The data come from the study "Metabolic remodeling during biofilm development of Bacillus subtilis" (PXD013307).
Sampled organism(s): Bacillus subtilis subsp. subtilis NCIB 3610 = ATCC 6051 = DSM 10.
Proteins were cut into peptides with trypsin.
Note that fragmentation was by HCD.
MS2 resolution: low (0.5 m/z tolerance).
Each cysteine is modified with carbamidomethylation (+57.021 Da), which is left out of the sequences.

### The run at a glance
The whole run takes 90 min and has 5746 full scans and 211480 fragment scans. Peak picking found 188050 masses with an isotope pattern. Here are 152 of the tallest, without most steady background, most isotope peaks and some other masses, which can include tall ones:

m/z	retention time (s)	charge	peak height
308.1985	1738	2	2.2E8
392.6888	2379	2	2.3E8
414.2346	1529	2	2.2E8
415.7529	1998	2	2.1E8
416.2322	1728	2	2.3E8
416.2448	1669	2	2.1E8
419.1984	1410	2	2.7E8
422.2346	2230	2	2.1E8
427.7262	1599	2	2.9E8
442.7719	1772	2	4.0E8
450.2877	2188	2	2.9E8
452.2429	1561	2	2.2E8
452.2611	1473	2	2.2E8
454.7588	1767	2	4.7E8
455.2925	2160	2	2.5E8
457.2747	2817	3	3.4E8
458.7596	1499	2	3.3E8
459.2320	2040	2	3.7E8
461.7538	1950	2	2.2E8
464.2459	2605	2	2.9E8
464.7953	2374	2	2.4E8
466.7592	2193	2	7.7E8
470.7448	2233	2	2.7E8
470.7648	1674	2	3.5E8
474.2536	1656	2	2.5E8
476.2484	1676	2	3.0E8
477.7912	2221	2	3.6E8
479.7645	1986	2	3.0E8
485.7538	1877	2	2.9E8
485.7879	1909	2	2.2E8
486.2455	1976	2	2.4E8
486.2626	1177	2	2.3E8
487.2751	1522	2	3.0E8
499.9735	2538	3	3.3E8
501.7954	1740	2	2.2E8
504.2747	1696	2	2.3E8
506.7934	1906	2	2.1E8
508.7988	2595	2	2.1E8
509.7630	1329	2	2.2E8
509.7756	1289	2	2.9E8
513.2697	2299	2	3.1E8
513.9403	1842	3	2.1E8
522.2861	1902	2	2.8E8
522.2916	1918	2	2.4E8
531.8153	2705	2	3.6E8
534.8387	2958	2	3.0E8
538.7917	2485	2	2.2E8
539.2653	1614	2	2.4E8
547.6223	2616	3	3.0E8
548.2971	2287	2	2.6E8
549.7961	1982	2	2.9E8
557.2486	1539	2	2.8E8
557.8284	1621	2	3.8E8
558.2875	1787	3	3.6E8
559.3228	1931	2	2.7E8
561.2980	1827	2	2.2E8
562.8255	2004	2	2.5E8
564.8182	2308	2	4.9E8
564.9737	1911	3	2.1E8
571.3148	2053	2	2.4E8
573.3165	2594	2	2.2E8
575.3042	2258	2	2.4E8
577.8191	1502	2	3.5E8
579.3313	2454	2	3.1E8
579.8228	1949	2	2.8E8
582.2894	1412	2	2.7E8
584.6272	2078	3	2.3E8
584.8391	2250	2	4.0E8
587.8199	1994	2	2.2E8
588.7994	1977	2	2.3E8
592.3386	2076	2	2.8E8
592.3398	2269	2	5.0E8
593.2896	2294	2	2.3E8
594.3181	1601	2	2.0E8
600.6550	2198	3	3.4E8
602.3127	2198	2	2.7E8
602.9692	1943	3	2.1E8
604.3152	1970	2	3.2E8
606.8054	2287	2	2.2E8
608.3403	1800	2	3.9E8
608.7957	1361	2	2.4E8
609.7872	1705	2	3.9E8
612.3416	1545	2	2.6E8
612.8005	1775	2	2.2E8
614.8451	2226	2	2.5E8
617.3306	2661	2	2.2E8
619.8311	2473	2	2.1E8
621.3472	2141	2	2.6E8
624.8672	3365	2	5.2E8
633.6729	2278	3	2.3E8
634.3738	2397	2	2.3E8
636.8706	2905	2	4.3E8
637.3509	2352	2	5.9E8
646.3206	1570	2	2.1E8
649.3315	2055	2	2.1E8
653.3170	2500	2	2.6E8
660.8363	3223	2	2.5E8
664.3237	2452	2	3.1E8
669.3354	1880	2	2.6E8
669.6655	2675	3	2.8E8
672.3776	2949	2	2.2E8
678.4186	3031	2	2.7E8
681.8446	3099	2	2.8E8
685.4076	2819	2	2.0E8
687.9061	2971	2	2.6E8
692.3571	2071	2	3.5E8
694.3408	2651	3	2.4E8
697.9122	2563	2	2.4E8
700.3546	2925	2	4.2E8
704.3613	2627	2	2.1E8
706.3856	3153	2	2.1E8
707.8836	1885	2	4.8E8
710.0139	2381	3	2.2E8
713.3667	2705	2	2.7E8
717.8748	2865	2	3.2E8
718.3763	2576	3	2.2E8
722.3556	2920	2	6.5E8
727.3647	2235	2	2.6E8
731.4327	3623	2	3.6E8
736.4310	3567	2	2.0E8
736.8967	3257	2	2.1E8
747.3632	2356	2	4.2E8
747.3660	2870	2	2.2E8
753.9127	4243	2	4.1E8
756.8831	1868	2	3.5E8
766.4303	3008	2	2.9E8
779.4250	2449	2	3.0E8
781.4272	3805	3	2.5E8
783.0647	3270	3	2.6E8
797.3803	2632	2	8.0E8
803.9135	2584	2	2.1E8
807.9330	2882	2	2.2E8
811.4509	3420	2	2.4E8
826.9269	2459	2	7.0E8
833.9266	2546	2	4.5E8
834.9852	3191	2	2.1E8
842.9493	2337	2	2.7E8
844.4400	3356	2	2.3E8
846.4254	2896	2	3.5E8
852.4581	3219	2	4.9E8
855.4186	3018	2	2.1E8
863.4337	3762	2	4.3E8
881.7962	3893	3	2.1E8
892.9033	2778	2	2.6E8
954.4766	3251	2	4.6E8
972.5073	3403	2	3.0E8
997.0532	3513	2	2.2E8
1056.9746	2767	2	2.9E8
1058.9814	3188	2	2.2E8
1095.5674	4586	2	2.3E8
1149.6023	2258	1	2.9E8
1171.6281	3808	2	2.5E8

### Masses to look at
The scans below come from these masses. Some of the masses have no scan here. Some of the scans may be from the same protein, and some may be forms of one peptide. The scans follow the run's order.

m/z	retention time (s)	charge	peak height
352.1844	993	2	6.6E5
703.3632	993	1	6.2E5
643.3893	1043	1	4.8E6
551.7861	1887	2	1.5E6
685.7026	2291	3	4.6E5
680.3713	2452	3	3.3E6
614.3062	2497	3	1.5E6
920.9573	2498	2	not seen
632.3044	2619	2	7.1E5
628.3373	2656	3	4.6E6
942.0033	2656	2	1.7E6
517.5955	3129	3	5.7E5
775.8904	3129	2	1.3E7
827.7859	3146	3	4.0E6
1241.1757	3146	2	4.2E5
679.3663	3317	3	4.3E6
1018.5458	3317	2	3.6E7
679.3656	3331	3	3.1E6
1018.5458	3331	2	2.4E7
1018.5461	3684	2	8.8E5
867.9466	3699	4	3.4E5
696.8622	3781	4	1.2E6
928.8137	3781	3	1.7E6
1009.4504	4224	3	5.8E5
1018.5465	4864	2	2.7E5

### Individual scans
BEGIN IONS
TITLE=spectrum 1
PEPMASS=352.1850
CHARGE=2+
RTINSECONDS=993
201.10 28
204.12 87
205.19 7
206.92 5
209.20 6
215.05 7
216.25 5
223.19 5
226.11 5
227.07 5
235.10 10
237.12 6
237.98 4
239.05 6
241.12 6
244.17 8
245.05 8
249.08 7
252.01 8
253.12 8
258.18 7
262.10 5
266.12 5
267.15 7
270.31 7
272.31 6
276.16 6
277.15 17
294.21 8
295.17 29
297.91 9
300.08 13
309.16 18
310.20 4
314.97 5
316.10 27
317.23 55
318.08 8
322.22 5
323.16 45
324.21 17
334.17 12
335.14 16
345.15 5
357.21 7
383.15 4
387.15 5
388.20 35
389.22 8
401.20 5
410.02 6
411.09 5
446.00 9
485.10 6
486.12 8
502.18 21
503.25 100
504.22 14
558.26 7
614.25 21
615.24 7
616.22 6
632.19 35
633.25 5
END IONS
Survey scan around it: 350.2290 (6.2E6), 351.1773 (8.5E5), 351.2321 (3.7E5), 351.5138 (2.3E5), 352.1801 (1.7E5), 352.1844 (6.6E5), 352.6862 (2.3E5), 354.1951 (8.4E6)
What each peak is: y(2) at 204.12 | y(3) at 317.23 | y(4) at 388.20 | y(5) at 503.25 | y(6) at 632.19 | b(2) at 201.10 | b(3) at 316.10 | b(4) at 387.15 | y(6)-H2O at 614.25 | y(4) isotope at 389.22 | y(5) isotope at 504.22 | y(6) isotope at 633.25
Candidate: AEDALGK (99%)
Protein: Uncharacterized protein YpiF (ypiF, P54391)

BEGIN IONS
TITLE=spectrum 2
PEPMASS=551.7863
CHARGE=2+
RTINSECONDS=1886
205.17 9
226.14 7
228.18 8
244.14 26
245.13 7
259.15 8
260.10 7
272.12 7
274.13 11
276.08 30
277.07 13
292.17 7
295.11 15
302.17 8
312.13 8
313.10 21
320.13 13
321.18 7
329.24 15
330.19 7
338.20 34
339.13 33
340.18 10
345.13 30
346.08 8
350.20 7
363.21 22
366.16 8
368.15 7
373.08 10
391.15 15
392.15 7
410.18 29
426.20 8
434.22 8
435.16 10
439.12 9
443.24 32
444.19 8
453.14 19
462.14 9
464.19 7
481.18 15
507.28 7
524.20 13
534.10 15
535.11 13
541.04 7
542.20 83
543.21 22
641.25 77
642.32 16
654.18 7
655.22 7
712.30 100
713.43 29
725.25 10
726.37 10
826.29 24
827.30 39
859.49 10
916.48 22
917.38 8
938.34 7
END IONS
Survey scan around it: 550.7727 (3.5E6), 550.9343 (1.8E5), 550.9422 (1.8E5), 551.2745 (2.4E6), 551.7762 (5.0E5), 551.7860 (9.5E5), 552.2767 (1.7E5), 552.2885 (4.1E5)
What each peak is: y(2) at 272.12 | y(3) at 329.24 | y(4) at 443.24 | y(5) at 542.20 | y(6) at 641.25 | y(7) at 712.30 | y(8) at 859.49 | y(9) at 916.48 | b(3) at 244.14 | b(4) at 391.15 | b(5) at 462.14 | y(3)-NH3 at 312.13 | y(4)-NH3 at 426.20 | b(3)-H2O at 226.14 | b(4)-H2O at 373.08 | a(4) at 363.21 | a(5) at 434.22 | y(7) isotope at 713.43 | y(9) isotope at 917.38
Candidate: ADGFAVVNGPR (99%)
Protein: Uncharacterized protein YyaH (yyaH, P37516)

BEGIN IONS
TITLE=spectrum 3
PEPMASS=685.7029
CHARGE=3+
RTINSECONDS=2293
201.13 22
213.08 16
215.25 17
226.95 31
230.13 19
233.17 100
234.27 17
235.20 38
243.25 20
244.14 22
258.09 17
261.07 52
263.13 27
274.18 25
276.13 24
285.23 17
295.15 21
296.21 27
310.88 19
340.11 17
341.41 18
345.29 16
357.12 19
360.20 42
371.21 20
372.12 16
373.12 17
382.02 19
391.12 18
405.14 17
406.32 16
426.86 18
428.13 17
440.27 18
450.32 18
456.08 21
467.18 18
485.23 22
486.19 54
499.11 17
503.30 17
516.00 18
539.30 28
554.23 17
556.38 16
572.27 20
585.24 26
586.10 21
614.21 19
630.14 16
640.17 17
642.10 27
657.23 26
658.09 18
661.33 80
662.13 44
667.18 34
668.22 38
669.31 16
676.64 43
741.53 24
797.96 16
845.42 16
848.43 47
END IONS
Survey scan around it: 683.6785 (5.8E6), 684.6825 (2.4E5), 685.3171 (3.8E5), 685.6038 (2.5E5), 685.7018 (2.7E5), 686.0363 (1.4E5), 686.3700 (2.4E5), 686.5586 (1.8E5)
What each peak is: y(4) at 503.30 | y(7) at 845.42 | y(9) 2+ at 556.38 | y(11) 2+ at 661.33 | y(14) 2+ at 797.96 | y(15) 2+ at 848.43 | b(2) at 261.07 | b(3) at 360.20 | y(2)-H2O at 285.23 | a(2) at 233.17
Candidate: M(ox)IVTSSVPLEHLNDSLKR (90%)
Protein: Uncharacterized protein YpiF (ypiF, P54391)

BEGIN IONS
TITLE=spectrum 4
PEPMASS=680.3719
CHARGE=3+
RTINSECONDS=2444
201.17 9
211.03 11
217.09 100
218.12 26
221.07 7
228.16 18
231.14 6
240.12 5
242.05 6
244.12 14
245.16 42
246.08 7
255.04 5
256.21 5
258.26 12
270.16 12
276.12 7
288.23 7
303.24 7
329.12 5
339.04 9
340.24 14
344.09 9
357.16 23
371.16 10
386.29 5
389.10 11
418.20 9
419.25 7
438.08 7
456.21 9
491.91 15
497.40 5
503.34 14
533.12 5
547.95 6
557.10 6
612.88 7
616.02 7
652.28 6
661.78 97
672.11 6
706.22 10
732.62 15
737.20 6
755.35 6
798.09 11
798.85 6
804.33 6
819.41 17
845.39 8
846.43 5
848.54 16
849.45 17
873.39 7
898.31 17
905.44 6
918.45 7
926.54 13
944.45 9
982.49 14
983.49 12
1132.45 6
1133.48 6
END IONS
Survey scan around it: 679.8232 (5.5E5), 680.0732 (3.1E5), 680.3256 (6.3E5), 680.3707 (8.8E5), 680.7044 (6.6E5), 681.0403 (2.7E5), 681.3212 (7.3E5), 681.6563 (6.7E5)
Against scan 3, this peptide measures about 15.99 Da lighter. The peaks in common include scan 3's y(4), y(7), y(11) 2+, y(14) 2+ and y(15) 2+. Moved by the same mass: that scan's b(2) to 245.16, b(3) to 344.09.
What each peak is: y(2) at 303.24 | y(4) at 503.34 | y(6) at 732.62 | y(7) at 845.39 | y(8) at 982.49 | y(8) 2+ at 491.91 | y(10) 2+ at 612.88 | y(11) 2+ at 661.78 | y(14) 2+ at 798.09 | y(15) 2+ at 848.54 | y(16) 2+ at 898.31 | b(2) at 245.16 | b(3) at 344.09 | a(2) at 217.09 | y(7) isotope at 846.43
Candidate: MIVTSSVPLEHLNDSLKR (99%)
Protein: Uncharacterized protein YpiF (ypiF, P54391)

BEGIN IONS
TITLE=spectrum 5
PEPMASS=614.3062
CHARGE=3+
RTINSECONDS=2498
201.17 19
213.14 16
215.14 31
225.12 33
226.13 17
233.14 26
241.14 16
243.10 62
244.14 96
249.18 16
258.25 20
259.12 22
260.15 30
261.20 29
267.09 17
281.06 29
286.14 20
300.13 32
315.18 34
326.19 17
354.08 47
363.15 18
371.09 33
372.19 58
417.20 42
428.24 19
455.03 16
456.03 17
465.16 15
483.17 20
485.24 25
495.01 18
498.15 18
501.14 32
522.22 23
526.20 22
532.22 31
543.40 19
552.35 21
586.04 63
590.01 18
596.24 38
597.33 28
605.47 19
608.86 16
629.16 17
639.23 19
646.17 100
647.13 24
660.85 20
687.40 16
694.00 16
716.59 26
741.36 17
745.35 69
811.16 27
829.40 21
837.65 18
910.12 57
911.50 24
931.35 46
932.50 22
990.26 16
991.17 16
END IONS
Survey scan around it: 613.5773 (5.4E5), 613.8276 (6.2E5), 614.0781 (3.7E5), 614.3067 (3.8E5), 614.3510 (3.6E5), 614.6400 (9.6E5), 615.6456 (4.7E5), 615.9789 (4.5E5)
What each peak is: y(3) at 417.20 | y(4) at 532.22 | y(5) at 646.17 | y(6) at 745.35 | y(7) at 931.35 | b(2) at 260.15 | b(5) at 639.23 | b(6) 2+ at 371.09 | b(7) at 811.16 | b(8) 2+ at 456.03 | y(2)-H2O at 286.14 | y(5) isotope at 647.13 | y(7) isotope at 932.50
Candidate: MQIEHTAVWVNDLER (99%)
Protein: Uncharacterized protein YyaH (yyaH, P37516)

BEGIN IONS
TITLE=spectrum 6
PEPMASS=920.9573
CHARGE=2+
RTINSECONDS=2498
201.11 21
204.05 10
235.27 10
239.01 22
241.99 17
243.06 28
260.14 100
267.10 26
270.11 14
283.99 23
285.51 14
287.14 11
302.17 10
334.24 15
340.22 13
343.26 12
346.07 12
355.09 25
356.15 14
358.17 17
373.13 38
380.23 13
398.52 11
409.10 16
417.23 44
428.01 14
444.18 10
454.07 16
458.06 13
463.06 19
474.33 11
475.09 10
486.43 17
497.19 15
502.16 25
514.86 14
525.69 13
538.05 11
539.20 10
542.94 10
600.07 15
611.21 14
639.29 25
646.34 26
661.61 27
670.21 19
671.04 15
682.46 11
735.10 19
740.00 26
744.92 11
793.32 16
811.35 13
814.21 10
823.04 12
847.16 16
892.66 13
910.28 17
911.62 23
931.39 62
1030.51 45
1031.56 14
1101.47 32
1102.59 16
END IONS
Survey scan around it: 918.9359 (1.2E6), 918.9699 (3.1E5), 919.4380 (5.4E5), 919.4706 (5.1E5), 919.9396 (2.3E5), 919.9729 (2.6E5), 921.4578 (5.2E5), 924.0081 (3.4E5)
The same neutral mass as scan 5, at another charge and at about the same time. Recurring here: that scan's b(2), b(5), b(7), y(3), y(5) and y(7).
What each peak is: y(3) at 417.23 | y(5) at 646.34 | y(7) at 931.39 | y(8) at 1030.51 | y(9) at 1101.47 | b(2) at 260.14 | b(3) at 373.13 | b(4) at 502.16 | b(5) at 639.29 | b(7) at 811.35 | b(2)-H2O at 241.99 | b(2)-NH3 at 243.06 | b(3)-H2O at 355.09 | b(7)-H2O at 793.32 | a(5) at 611.21 | y(8) isotope at 1031.56 | y(9) isotope at 1102.59
Candidate: MQIEHTAVWVNDLER (99%)
Protein: Uncharacterized protein YyaH (yyaH, P37516)

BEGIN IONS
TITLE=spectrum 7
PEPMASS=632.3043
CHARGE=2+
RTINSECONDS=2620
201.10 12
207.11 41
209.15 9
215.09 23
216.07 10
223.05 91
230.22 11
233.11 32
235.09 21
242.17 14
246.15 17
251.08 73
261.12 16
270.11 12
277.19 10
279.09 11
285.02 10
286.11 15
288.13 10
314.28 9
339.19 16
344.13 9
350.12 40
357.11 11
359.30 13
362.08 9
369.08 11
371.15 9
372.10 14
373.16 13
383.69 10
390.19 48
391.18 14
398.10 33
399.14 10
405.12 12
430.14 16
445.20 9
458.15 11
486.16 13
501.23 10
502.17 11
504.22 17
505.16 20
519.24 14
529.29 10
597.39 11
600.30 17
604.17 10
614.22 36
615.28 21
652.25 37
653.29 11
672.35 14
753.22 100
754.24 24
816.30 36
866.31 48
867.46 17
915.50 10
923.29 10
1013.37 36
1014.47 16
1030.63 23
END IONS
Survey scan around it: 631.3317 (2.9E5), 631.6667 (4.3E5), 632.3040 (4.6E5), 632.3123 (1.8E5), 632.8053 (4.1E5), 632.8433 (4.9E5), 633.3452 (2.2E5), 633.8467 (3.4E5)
What each peak is: y(2) at 246.15 | y(4) at 390.19 | y(5) at 505.16 | y(6) at 652.25 | y(7) at 753.22 | y(8) at 866.31 | y(9) at 1013.37 | b(2) at 251.08 | b(3) at 398.10 | y(3)-NH3 at 286.11 | y(4)-H2O at 372.10 | b(2)-H2O at 233.11 | a(2) at 223.05 | y(4) isotope at 391.18 | b(3) isotope at 399.14 | y(6) isotope at 653.29 | y(7) isotope at 754.24 | y(8) isotope at 867.46 | y(9) isotope at 1014.47
Candidate: SYFITFDSGAR (99%)
Protein: Uncharacterized protein YyaH (yyaH, P37516)

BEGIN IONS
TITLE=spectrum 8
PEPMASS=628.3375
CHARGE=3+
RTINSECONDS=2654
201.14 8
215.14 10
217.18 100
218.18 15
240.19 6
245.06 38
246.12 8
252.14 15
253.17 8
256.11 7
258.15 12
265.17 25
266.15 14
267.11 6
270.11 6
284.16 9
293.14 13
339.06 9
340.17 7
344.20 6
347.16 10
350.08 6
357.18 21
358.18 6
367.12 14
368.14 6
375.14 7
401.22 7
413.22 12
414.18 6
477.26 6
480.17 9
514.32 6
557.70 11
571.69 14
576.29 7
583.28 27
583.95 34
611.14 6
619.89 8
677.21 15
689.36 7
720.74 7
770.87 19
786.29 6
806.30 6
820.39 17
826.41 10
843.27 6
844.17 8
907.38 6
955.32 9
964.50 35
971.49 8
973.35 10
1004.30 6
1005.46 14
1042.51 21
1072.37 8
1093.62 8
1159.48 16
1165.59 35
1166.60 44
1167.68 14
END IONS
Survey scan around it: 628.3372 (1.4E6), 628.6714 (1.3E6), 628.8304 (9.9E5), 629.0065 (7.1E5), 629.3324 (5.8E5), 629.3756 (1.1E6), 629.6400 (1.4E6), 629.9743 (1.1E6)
Compared with scan 4, this peptide measures about 156.10 Da lighter. Shared peaks include scan 4's b(2) and b(3). Shifted by that mass, divided by the ion's charge: scan 4's y(4) to 347.16 (y(3) here), y(6) to 576.29 (y(5) here), y(7) to 689.36 (y(6) here), y(8) to 826.41 (y(7) here), y(11) 2+ to 583.28 (y(10) 2+ here).
What each peak is: y(3) at 347.16 | y(5) at 576.29 | y(6) at 689.36 | y(7) at 826.41 | y(8) at 955.32 | y(9) 3+ at 357.18 | y(10) at 1165.59 | y(10) 2+ at 583.28 | y(14) 2+ at 770.87 | y(15) 2+ at 820.39 | b(2) at 245.06 | b(3) at 344.20 | a(2) at 217.18
Candidate: MIVTSSVPLEHLNDSLK (99%)
Protein: Uncharacterized protein YpiF (ypiF, P54391)

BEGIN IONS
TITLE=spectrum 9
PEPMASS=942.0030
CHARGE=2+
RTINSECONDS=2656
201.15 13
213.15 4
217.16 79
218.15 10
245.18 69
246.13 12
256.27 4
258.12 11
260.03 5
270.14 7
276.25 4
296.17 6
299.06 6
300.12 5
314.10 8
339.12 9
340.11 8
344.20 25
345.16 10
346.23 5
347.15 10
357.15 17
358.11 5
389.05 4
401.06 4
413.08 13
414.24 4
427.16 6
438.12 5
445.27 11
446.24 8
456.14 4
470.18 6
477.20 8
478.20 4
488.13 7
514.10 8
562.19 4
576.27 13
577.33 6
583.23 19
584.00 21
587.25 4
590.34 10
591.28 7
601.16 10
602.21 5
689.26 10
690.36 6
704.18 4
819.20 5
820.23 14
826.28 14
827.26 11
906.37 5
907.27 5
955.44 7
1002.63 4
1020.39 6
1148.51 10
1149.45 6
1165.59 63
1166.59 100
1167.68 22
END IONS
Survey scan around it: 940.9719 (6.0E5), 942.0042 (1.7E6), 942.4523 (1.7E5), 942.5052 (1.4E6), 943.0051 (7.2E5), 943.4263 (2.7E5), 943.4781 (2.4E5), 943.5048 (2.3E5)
The same neutral mass as scan 8, at another charge and at about the same time. The peaks in common include scan 8's y(3), y(5), y(6), y(7), y(8), y(10), y(10) 2+ and y(15) 2+.
What each peak is: y(2) at 260.03 | y(3) at 347.15 | y(5) at 576.27 | y(6) at 689.26 | y(7) at 826.28 | y(8) at 955.44 | y(10) at 1165.59 | y(10) 2+ at 583.23 | y(15) 2+ at 820.23 | b(2) at 245.18 | b(3) at 344.20 | b(4) at 445.27 | y(10)-NH3 at 1148.51 | b(4)-H2O at 427.16 | b(5)-H2O at 514.10 | b(6)-H2O at 601.16 | a(2) at 217.16 | a(11) at 1166.59 | y(5) isotope at 577.33 | y(10)-NH3 isotope at 1149.45
Candidate: MIVTSSVPLEHLNDSLK (99%)
Protein: Uncharacterized protein YpiF (ypiF, P54391)

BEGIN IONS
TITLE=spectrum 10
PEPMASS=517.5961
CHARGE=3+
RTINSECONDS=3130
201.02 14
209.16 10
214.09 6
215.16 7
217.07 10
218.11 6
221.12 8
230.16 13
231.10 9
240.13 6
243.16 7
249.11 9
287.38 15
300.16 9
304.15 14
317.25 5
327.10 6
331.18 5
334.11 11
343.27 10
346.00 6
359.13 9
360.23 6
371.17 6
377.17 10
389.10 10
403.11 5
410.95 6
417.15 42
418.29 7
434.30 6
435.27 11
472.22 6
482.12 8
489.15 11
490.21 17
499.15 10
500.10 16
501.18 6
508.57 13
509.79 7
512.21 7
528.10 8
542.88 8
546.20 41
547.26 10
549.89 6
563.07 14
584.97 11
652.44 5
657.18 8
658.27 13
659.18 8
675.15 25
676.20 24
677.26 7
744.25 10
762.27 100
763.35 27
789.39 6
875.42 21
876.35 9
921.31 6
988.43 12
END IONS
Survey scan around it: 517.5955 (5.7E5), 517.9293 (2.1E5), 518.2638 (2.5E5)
What each peak is: y(2) at 304.15 | y(3) at 417.15 | y(4) at 546.20 | y(5) at 675.15 | y(6) at 762.27 | y(7) at 875.42 | y(8) at 988.43 | b(3) at 334.11 | b(4) at 435.27 | b(5) at 563.07 | b(7) at 789.39 | y(4)-H2O at 528.10 | y(5)-H2O at 657.18 | y(5)-NH3 or b(6)-H2O at 658.27 | y(3) isotope at 418.29 | y(4) isotope at 547.26 | y(6) isotope at 763.35
Candidate: GEFTQLLSEELER (99%)
Protein: Uncharacterized protein YpiF (ypiF, P54391)

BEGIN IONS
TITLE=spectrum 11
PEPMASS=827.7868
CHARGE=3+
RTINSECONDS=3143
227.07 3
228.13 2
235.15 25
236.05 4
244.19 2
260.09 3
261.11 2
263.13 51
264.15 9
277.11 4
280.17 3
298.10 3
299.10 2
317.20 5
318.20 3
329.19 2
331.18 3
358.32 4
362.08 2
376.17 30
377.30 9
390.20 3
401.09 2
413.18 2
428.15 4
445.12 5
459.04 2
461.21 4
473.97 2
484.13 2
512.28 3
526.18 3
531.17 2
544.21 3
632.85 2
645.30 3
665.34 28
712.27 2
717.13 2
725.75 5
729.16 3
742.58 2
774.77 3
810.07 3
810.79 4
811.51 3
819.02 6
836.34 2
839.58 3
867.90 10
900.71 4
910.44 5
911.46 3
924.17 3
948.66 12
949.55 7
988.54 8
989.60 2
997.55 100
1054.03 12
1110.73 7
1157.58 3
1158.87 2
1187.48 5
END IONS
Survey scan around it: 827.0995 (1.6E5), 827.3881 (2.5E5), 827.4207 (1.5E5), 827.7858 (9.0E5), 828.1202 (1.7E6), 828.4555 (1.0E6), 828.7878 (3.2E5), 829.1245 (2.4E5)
What each peak is: y(2) at 260.09 | y(3) at 317.20 | y(6) at 645.30 | y(10) at 1157.58 | y(16) 2+ at 948.66 | y(18) 2+ at 1054.03 | b(2) at 263.13 | b(3) at 376.17 | a(2) at 235.15 | b(6)-H2O or y(17) 3+ at 665.34 | b(3) isotope at 377.30
Candidate: VYLLPPYTYVDRNEITVQGLK (99%)
Protein: Uncharacterized protein YpiF (ypiF, P54391)

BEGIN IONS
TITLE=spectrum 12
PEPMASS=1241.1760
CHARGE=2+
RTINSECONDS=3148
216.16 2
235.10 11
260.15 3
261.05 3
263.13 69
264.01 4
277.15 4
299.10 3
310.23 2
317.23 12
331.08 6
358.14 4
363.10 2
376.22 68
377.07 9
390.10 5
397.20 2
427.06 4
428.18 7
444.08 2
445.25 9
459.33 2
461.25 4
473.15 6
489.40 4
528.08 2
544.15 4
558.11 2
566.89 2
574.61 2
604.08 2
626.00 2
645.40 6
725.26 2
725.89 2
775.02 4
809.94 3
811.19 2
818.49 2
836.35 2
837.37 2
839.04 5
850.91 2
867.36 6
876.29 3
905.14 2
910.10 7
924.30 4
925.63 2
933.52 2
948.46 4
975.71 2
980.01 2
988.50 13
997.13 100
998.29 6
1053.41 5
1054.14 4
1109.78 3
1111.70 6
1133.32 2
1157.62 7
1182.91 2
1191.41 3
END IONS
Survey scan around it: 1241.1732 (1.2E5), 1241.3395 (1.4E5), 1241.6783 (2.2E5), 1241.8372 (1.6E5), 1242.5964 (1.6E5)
Same neutral mass as scan 11, in a different charge state and at about the same time. The peaks in common include that scan's b(2), b(3), y(2), y(3), y(6), y(10) and y(16) 2+.
What each peak is: y(2) at 260.15 | y(3) at 317.23 | y(4) at 445.25 | y(6) at 645.40 | y(10) at 1157.62 | y(16) 2+ at 948.46 | y(17) 2+ at 997.13 | b(2) at 263.13 | b(3) at 376.22 | b(4) at 489.40 | y(4)-NH3 at 428.18 | b(3)-H2O at 358.14 | a(2) at 235.10 | a(4) at 461.25 | y(17)-H2O 2+ or y(17)-NH3 2+ at 988.50 | b(3) isotope at 377.07
Candidate: VYLLPPYTYVDRNEITVQGLK (99%)
Protein: Uncharacterized protein YpiF (ypiF, P54391)

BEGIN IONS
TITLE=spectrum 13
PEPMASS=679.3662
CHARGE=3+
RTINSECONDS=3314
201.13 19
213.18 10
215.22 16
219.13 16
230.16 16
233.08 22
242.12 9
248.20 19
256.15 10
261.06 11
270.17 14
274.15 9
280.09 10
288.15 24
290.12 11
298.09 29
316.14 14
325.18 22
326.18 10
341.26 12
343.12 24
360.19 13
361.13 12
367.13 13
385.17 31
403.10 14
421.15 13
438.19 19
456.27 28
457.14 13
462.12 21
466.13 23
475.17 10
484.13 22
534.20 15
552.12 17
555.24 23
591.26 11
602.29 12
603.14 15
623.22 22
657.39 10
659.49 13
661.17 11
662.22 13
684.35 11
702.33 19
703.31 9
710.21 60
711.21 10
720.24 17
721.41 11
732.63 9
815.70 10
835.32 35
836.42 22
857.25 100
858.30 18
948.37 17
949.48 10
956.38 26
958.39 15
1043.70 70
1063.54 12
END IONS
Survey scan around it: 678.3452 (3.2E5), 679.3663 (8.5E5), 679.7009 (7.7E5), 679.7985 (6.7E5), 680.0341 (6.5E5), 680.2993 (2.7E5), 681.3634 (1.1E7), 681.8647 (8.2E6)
What each peak is: y(2) at 248.20 | y(3) at 361.13 | y(4) at 462.12 | y(5) at 591.26 | y(6) at 720.24 | y(7) at 835.32 | y(8) at 948.37 | b(3) at 343.12 | b(4) at 456.27 | b(5) at 555.24 | b(6) at 702.33 | b(4)-H2O at 438.19 | b(6)-H2O at 684.35 | y(7) isotope at 836.42 | y(8) isotope at 949.48
Candidate: LTQLVFIGTDLDEETITK (99%)
Protein: Zinc chaperone YciC (yciC, P94400)

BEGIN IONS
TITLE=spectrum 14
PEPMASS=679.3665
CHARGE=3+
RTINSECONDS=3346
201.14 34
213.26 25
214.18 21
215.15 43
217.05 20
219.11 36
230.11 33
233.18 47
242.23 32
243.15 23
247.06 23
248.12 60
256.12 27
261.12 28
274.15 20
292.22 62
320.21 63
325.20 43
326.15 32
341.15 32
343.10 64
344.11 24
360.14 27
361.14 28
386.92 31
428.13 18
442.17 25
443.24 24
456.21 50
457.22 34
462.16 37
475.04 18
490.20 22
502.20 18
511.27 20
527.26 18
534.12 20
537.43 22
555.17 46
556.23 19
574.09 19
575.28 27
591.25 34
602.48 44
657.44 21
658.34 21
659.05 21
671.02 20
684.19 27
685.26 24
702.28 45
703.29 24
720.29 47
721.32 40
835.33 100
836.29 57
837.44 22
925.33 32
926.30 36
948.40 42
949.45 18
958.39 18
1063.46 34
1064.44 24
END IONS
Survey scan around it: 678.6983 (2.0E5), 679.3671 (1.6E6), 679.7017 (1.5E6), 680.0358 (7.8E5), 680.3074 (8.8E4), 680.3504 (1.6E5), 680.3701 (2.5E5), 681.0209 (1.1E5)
Same precursor as scan 13. Shared peaks include that scan's b(6), y(2), y(3), y(4), y(5), y(6), y(7) and y(8).
What each peak is: y(2) at 248.12 | y(3) at 361.14 | y(4) at 462.16 | y(5) at 591.25 | y(6) at 720.29 | y(7) at 835.33 | y(8) at 948.40 | y(9) at 1063.46 | b(2) at 215.15 | b(3) at 343.10 | b(4) at 456.21 | b(5) at 555.17 | b(6) at 702.28 | a(5) at 527.26 | b(12) 2+ or y(12)-H2O 2+ at 659.05 | b(5) isotope at 556.23 | y(7) isotope at 836.29 | y(8) isotope at 949.45 | y(9) isotope at 1064.44
Candidate: LTQLVFIGTDLDEETITK (99%)
Protein: Zinc chaperone YciC (yciC, P94400)

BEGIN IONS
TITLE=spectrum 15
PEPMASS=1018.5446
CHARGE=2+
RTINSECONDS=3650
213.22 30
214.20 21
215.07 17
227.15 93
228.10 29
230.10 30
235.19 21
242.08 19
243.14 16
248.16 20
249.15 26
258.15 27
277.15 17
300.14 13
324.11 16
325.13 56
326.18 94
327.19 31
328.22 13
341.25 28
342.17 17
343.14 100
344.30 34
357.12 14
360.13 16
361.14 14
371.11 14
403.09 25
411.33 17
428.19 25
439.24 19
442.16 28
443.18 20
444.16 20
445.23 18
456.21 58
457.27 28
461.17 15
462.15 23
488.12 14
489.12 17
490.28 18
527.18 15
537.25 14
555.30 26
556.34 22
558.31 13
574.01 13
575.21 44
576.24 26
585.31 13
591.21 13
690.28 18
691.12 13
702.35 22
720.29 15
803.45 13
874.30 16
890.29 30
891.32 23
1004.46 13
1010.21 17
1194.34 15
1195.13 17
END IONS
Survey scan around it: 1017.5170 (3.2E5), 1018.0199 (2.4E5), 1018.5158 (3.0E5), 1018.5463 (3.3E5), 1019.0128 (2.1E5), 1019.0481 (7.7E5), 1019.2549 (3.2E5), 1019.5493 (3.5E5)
Same neutral mass as scan 13, in a different charge state, but 6 min later. The peaks in common include scan 13's b(3), b(4), b(5), b(6), y(2), y(4), y(5) and y(6).
What each peak is: y(2) at 248.16 | y(4) at 462.15 | y(5) at 591.21 | y(6) at 720.29 | b(2) at 215.07 | b(3) at 343.14 | b(4) at 456.21 | b(5) at 555.30 | b(6) at 702.35 | y(2)-H2O at 230.10 | b(3)-H2O at 325.13 | b(3)-NH3 at 326.18 | b(4)-NH3 at 439.24 | b(5)-H2O at 537.25 | a(4) at 428.19
Candidate: LTQLVFIGTDLDEETITK (99%)
Protein: Zinc chaperone YciC (yciC, P94400)

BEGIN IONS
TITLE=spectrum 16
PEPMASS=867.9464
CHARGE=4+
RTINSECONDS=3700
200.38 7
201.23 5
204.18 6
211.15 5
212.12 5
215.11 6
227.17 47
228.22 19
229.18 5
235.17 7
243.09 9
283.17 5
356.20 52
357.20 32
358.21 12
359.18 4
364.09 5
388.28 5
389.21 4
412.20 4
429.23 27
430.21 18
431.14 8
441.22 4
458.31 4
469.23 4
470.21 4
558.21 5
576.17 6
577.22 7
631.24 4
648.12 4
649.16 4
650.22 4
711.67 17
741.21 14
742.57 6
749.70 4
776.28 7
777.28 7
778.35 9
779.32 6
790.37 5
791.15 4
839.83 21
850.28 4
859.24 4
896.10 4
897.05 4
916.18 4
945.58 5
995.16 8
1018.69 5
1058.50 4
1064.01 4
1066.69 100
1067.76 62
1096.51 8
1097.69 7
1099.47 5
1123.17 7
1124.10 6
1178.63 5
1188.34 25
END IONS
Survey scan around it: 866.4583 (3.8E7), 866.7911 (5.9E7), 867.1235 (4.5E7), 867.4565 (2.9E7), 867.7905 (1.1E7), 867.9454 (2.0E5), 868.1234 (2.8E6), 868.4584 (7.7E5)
What each peak is: y(2) at 204.18 | y(4) at 388.28 | y(16) 2+ at 896.10 | y(17) 2+ at 945.58 | y(18) 2+ at 995.16 | b(9) at 1099.47 | b(12) 2+ at 741.21 | b(2)-H2O at 211.15 | y(15) 2+ or b(14) 2+ at 839.83
Candidate: DLREELITEFPHVVLLTSDESWRAEDALGK (90%)
Protein: Uncharacterized protein YpiF (ypiF, P54391)

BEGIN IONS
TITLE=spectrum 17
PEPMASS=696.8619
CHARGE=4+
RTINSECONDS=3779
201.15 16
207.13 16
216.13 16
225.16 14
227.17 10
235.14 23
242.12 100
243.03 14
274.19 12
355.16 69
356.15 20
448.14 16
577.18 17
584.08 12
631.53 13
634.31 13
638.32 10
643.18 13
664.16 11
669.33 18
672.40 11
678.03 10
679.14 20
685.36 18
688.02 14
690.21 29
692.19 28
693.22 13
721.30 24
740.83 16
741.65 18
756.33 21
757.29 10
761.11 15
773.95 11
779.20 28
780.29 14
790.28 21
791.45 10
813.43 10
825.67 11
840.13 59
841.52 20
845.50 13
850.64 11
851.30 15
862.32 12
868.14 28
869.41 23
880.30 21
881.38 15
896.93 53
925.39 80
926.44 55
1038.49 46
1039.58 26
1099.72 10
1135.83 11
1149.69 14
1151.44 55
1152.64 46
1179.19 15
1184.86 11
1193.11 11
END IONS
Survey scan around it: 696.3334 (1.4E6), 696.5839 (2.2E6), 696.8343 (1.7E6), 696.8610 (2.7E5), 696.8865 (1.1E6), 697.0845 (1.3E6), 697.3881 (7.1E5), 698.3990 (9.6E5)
What each peak is: y(3) at 448.14 | y(4) at 577.18 | y(5) at 692.19 | y(6) at 779.20 | y(7) at 880.30 | y(12) 2+ at 721.30 | b(5) at 643.18 | b(6) at 756.33 | b(7) at 869.41 | b(11) 2+ at 672.40 | b(12) 2+ at 740.83 | b(13) 2+ at 790.28 | b(14) 2+ at 840.13 | b(15) 2+ at 896.93 | y(7)-H2O at 862.32 | a(2) at 201.15 | b(18)-H2O 2+ or b(18)-NH3 2+ at 1038.49 | y(5) isotope at 693.22 | b(6) isotope at 757.29 | y(6) isotope at 780.29
Candidate: DLREELITEFPHVVLLTSDESWR (99%)
Protein: Uncharacterized protein YpiF (ypiF, P54391)

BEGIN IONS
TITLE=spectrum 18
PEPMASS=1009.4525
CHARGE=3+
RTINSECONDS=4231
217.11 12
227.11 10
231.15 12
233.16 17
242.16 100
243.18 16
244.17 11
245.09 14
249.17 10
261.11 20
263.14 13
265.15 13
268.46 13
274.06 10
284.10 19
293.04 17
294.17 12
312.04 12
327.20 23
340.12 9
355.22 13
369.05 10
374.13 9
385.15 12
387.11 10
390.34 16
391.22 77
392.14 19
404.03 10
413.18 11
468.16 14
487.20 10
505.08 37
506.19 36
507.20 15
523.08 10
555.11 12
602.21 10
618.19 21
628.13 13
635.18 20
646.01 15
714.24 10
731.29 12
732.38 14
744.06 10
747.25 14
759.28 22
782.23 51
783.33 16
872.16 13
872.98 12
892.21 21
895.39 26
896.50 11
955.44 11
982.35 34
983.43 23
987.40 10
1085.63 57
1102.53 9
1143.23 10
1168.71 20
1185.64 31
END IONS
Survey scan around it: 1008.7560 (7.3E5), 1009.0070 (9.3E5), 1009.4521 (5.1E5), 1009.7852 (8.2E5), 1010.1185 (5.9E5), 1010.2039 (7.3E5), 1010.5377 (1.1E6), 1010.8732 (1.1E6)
What each peak is: y(3) at 391.22 | y(5) at 635.18 | y(6) at 782.23 | y(7) at 895.39 | y(8) at 982.35 | y(9) at 1168.71 | b(5) at 646.01 | b(6) at 759.28 | b(9) at 1102.53 | y(3)-NH3 at 374.13 | b(3)-H2O at 340.12 | b(4)-H2O at 468.16 | b(5)-H2O at 628.13 | b(8)-H2O at 955.44 | y(5)-NH3 or a(5) at 618.19 | y(3) isotope at 392.14 | y(6) isotope at 783.33 | y(7) isotope at 896.50 | y(8) isotope at 983.43
Candidate: ELDQCLLTEYEFDSDWSLFEDPFK (99%)
Protein: Zinc chaperone YciC (yciC, P94400)

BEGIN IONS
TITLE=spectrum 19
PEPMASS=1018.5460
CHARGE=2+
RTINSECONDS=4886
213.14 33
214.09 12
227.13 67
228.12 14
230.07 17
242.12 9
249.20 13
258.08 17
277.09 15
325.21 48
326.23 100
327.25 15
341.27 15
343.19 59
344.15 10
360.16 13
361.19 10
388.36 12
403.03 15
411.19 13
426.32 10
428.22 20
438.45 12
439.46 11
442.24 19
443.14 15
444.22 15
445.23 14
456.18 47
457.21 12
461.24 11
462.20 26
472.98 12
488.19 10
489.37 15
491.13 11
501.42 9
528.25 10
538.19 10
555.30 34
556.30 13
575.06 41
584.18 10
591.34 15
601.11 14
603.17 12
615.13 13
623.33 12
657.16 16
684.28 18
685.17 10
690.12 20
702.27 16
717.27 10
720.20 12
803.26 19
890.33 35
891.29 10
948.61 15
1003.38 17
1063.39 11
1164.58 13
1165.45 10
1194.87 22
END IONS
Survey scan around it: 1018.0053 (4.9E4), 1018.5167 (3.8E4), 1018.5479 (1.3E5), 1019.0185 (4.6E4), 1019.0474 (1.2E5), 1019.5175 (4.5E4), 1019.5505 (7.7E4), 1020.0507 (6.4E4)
Same neutral mass as scan 14, in a different charge state, but 26 min later. Shared peaks include scan 14's b(3), b(4), b(5), y(3), y(4), y(5), y(6) and y(9).
What each peak is: y(3) at 361.19 | y(4) at 462.20 | y(5) at 591.34 | y(6) at 720.20 | y(9) at 1063.39 | y(10) at 1164.58 | b(3) at 343.19 | b(4) at 456.18 | b(5) at 555.30 | y(2)-H2O at 230.07 | y(4)-H2O at 444.22 | b(3)-H2O at 325.21 | b(5)-NH3 at 538.19 | b(6)-H2O at 684.28 | a(4) at 428.22 | b(6) or y(6)-H2O at 702.27 | b(4) isotope at 457.21 | b(5) isotope at 556.30 | b(6)-H2O isotope at 685.17 | y(10) isotope at 1165.45
Candidate: LTQLVFIGTDLDEETITK (99%)
Protein: Zinc chaperone YciC (yciC, P94400)

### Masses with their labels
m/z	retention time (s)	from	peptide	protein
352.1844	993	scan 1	AEDALGK	ypiF
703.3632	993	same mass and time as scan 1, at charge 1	AEDALGK	ypiF
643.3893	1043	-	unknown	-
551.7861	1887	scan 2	ADGFAVVNGPR	yyaH
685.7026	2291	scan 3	M(ox)IVTSSVPLEHLNDSLKR	ypiF
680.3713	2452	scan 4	MIVTSSVPLEHLNDSLKR	ypiF
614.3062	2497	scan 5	MQIEHTAVWVNDLER	yyaH
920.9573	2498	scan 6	MQIEHTAVWVNDLER	yyaH
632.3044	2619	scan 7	SYFITFDSGAR	yyaH
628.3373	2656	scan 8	MIVTSSVPLEHLNDSLK	ypiF
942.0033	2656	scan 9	MIVTSSVPLEHLNDSLK	ypiF
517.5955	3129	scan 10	GEFTQLLSEELER	ypiF
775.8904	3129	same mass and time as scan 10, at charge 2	GEFTQLLSEELER	ypiF
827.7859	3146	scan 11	VYLLPPYTYVDRNEITVQGLK	ypiF
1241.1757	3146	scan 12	VYLLPPYTYVDRNEITVQGLK	ypiF
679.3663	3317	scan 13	LTQLVFIGTDLDEETITK	yciC
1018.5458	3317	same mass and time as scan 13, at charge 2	LTQLVFIGTDLDEETITK	yciC
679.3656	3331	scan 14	LTQLVFIGTDLDEETITK	yciC
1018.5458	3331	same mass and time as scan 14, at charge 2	LTQLVFIGTDLDEETITK	yciC
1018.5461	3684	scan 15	LTQLVFIGTDLDEETITK	yciC
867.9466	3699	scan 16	DLREELITEFPHVVLLTSDESWRAEDALGK	ypiF
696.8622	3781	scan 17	DLREELITEFPHVVLLTSDESWR	ypiF
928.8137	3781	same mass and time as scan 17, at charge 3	DLREELITEFPHVVLLTSDESWR	ypiF
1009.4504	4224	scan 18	ELDQCLLTEYEFDSDWSLFEDPFK	yciC
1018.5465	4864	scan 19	LTQLVFIGTDLDEETITK	yciC

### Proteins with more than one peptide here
- Scans 1, 3, 4, 8, 9, 10, 11, 12, 16 and 17: 7 peptides of Uncharacterized protein YpiF (ypiF, P54391). These scans cover residues 41-53 and 59-127 of its 148 residues.
- Scans 2, 5, 6 and 7: 3 peptides of Uncharacterized protein YyaH (yyaH, P37516). These scans cover residues 1-15, 41-51 and 93-103 of its 126 residues.
- Scans 13, 14, 15, 18 and 19: 2 peptides of Zinc chaperone YciC (yciC, P94400). These scans cover residues 351-392 of its 397 residues.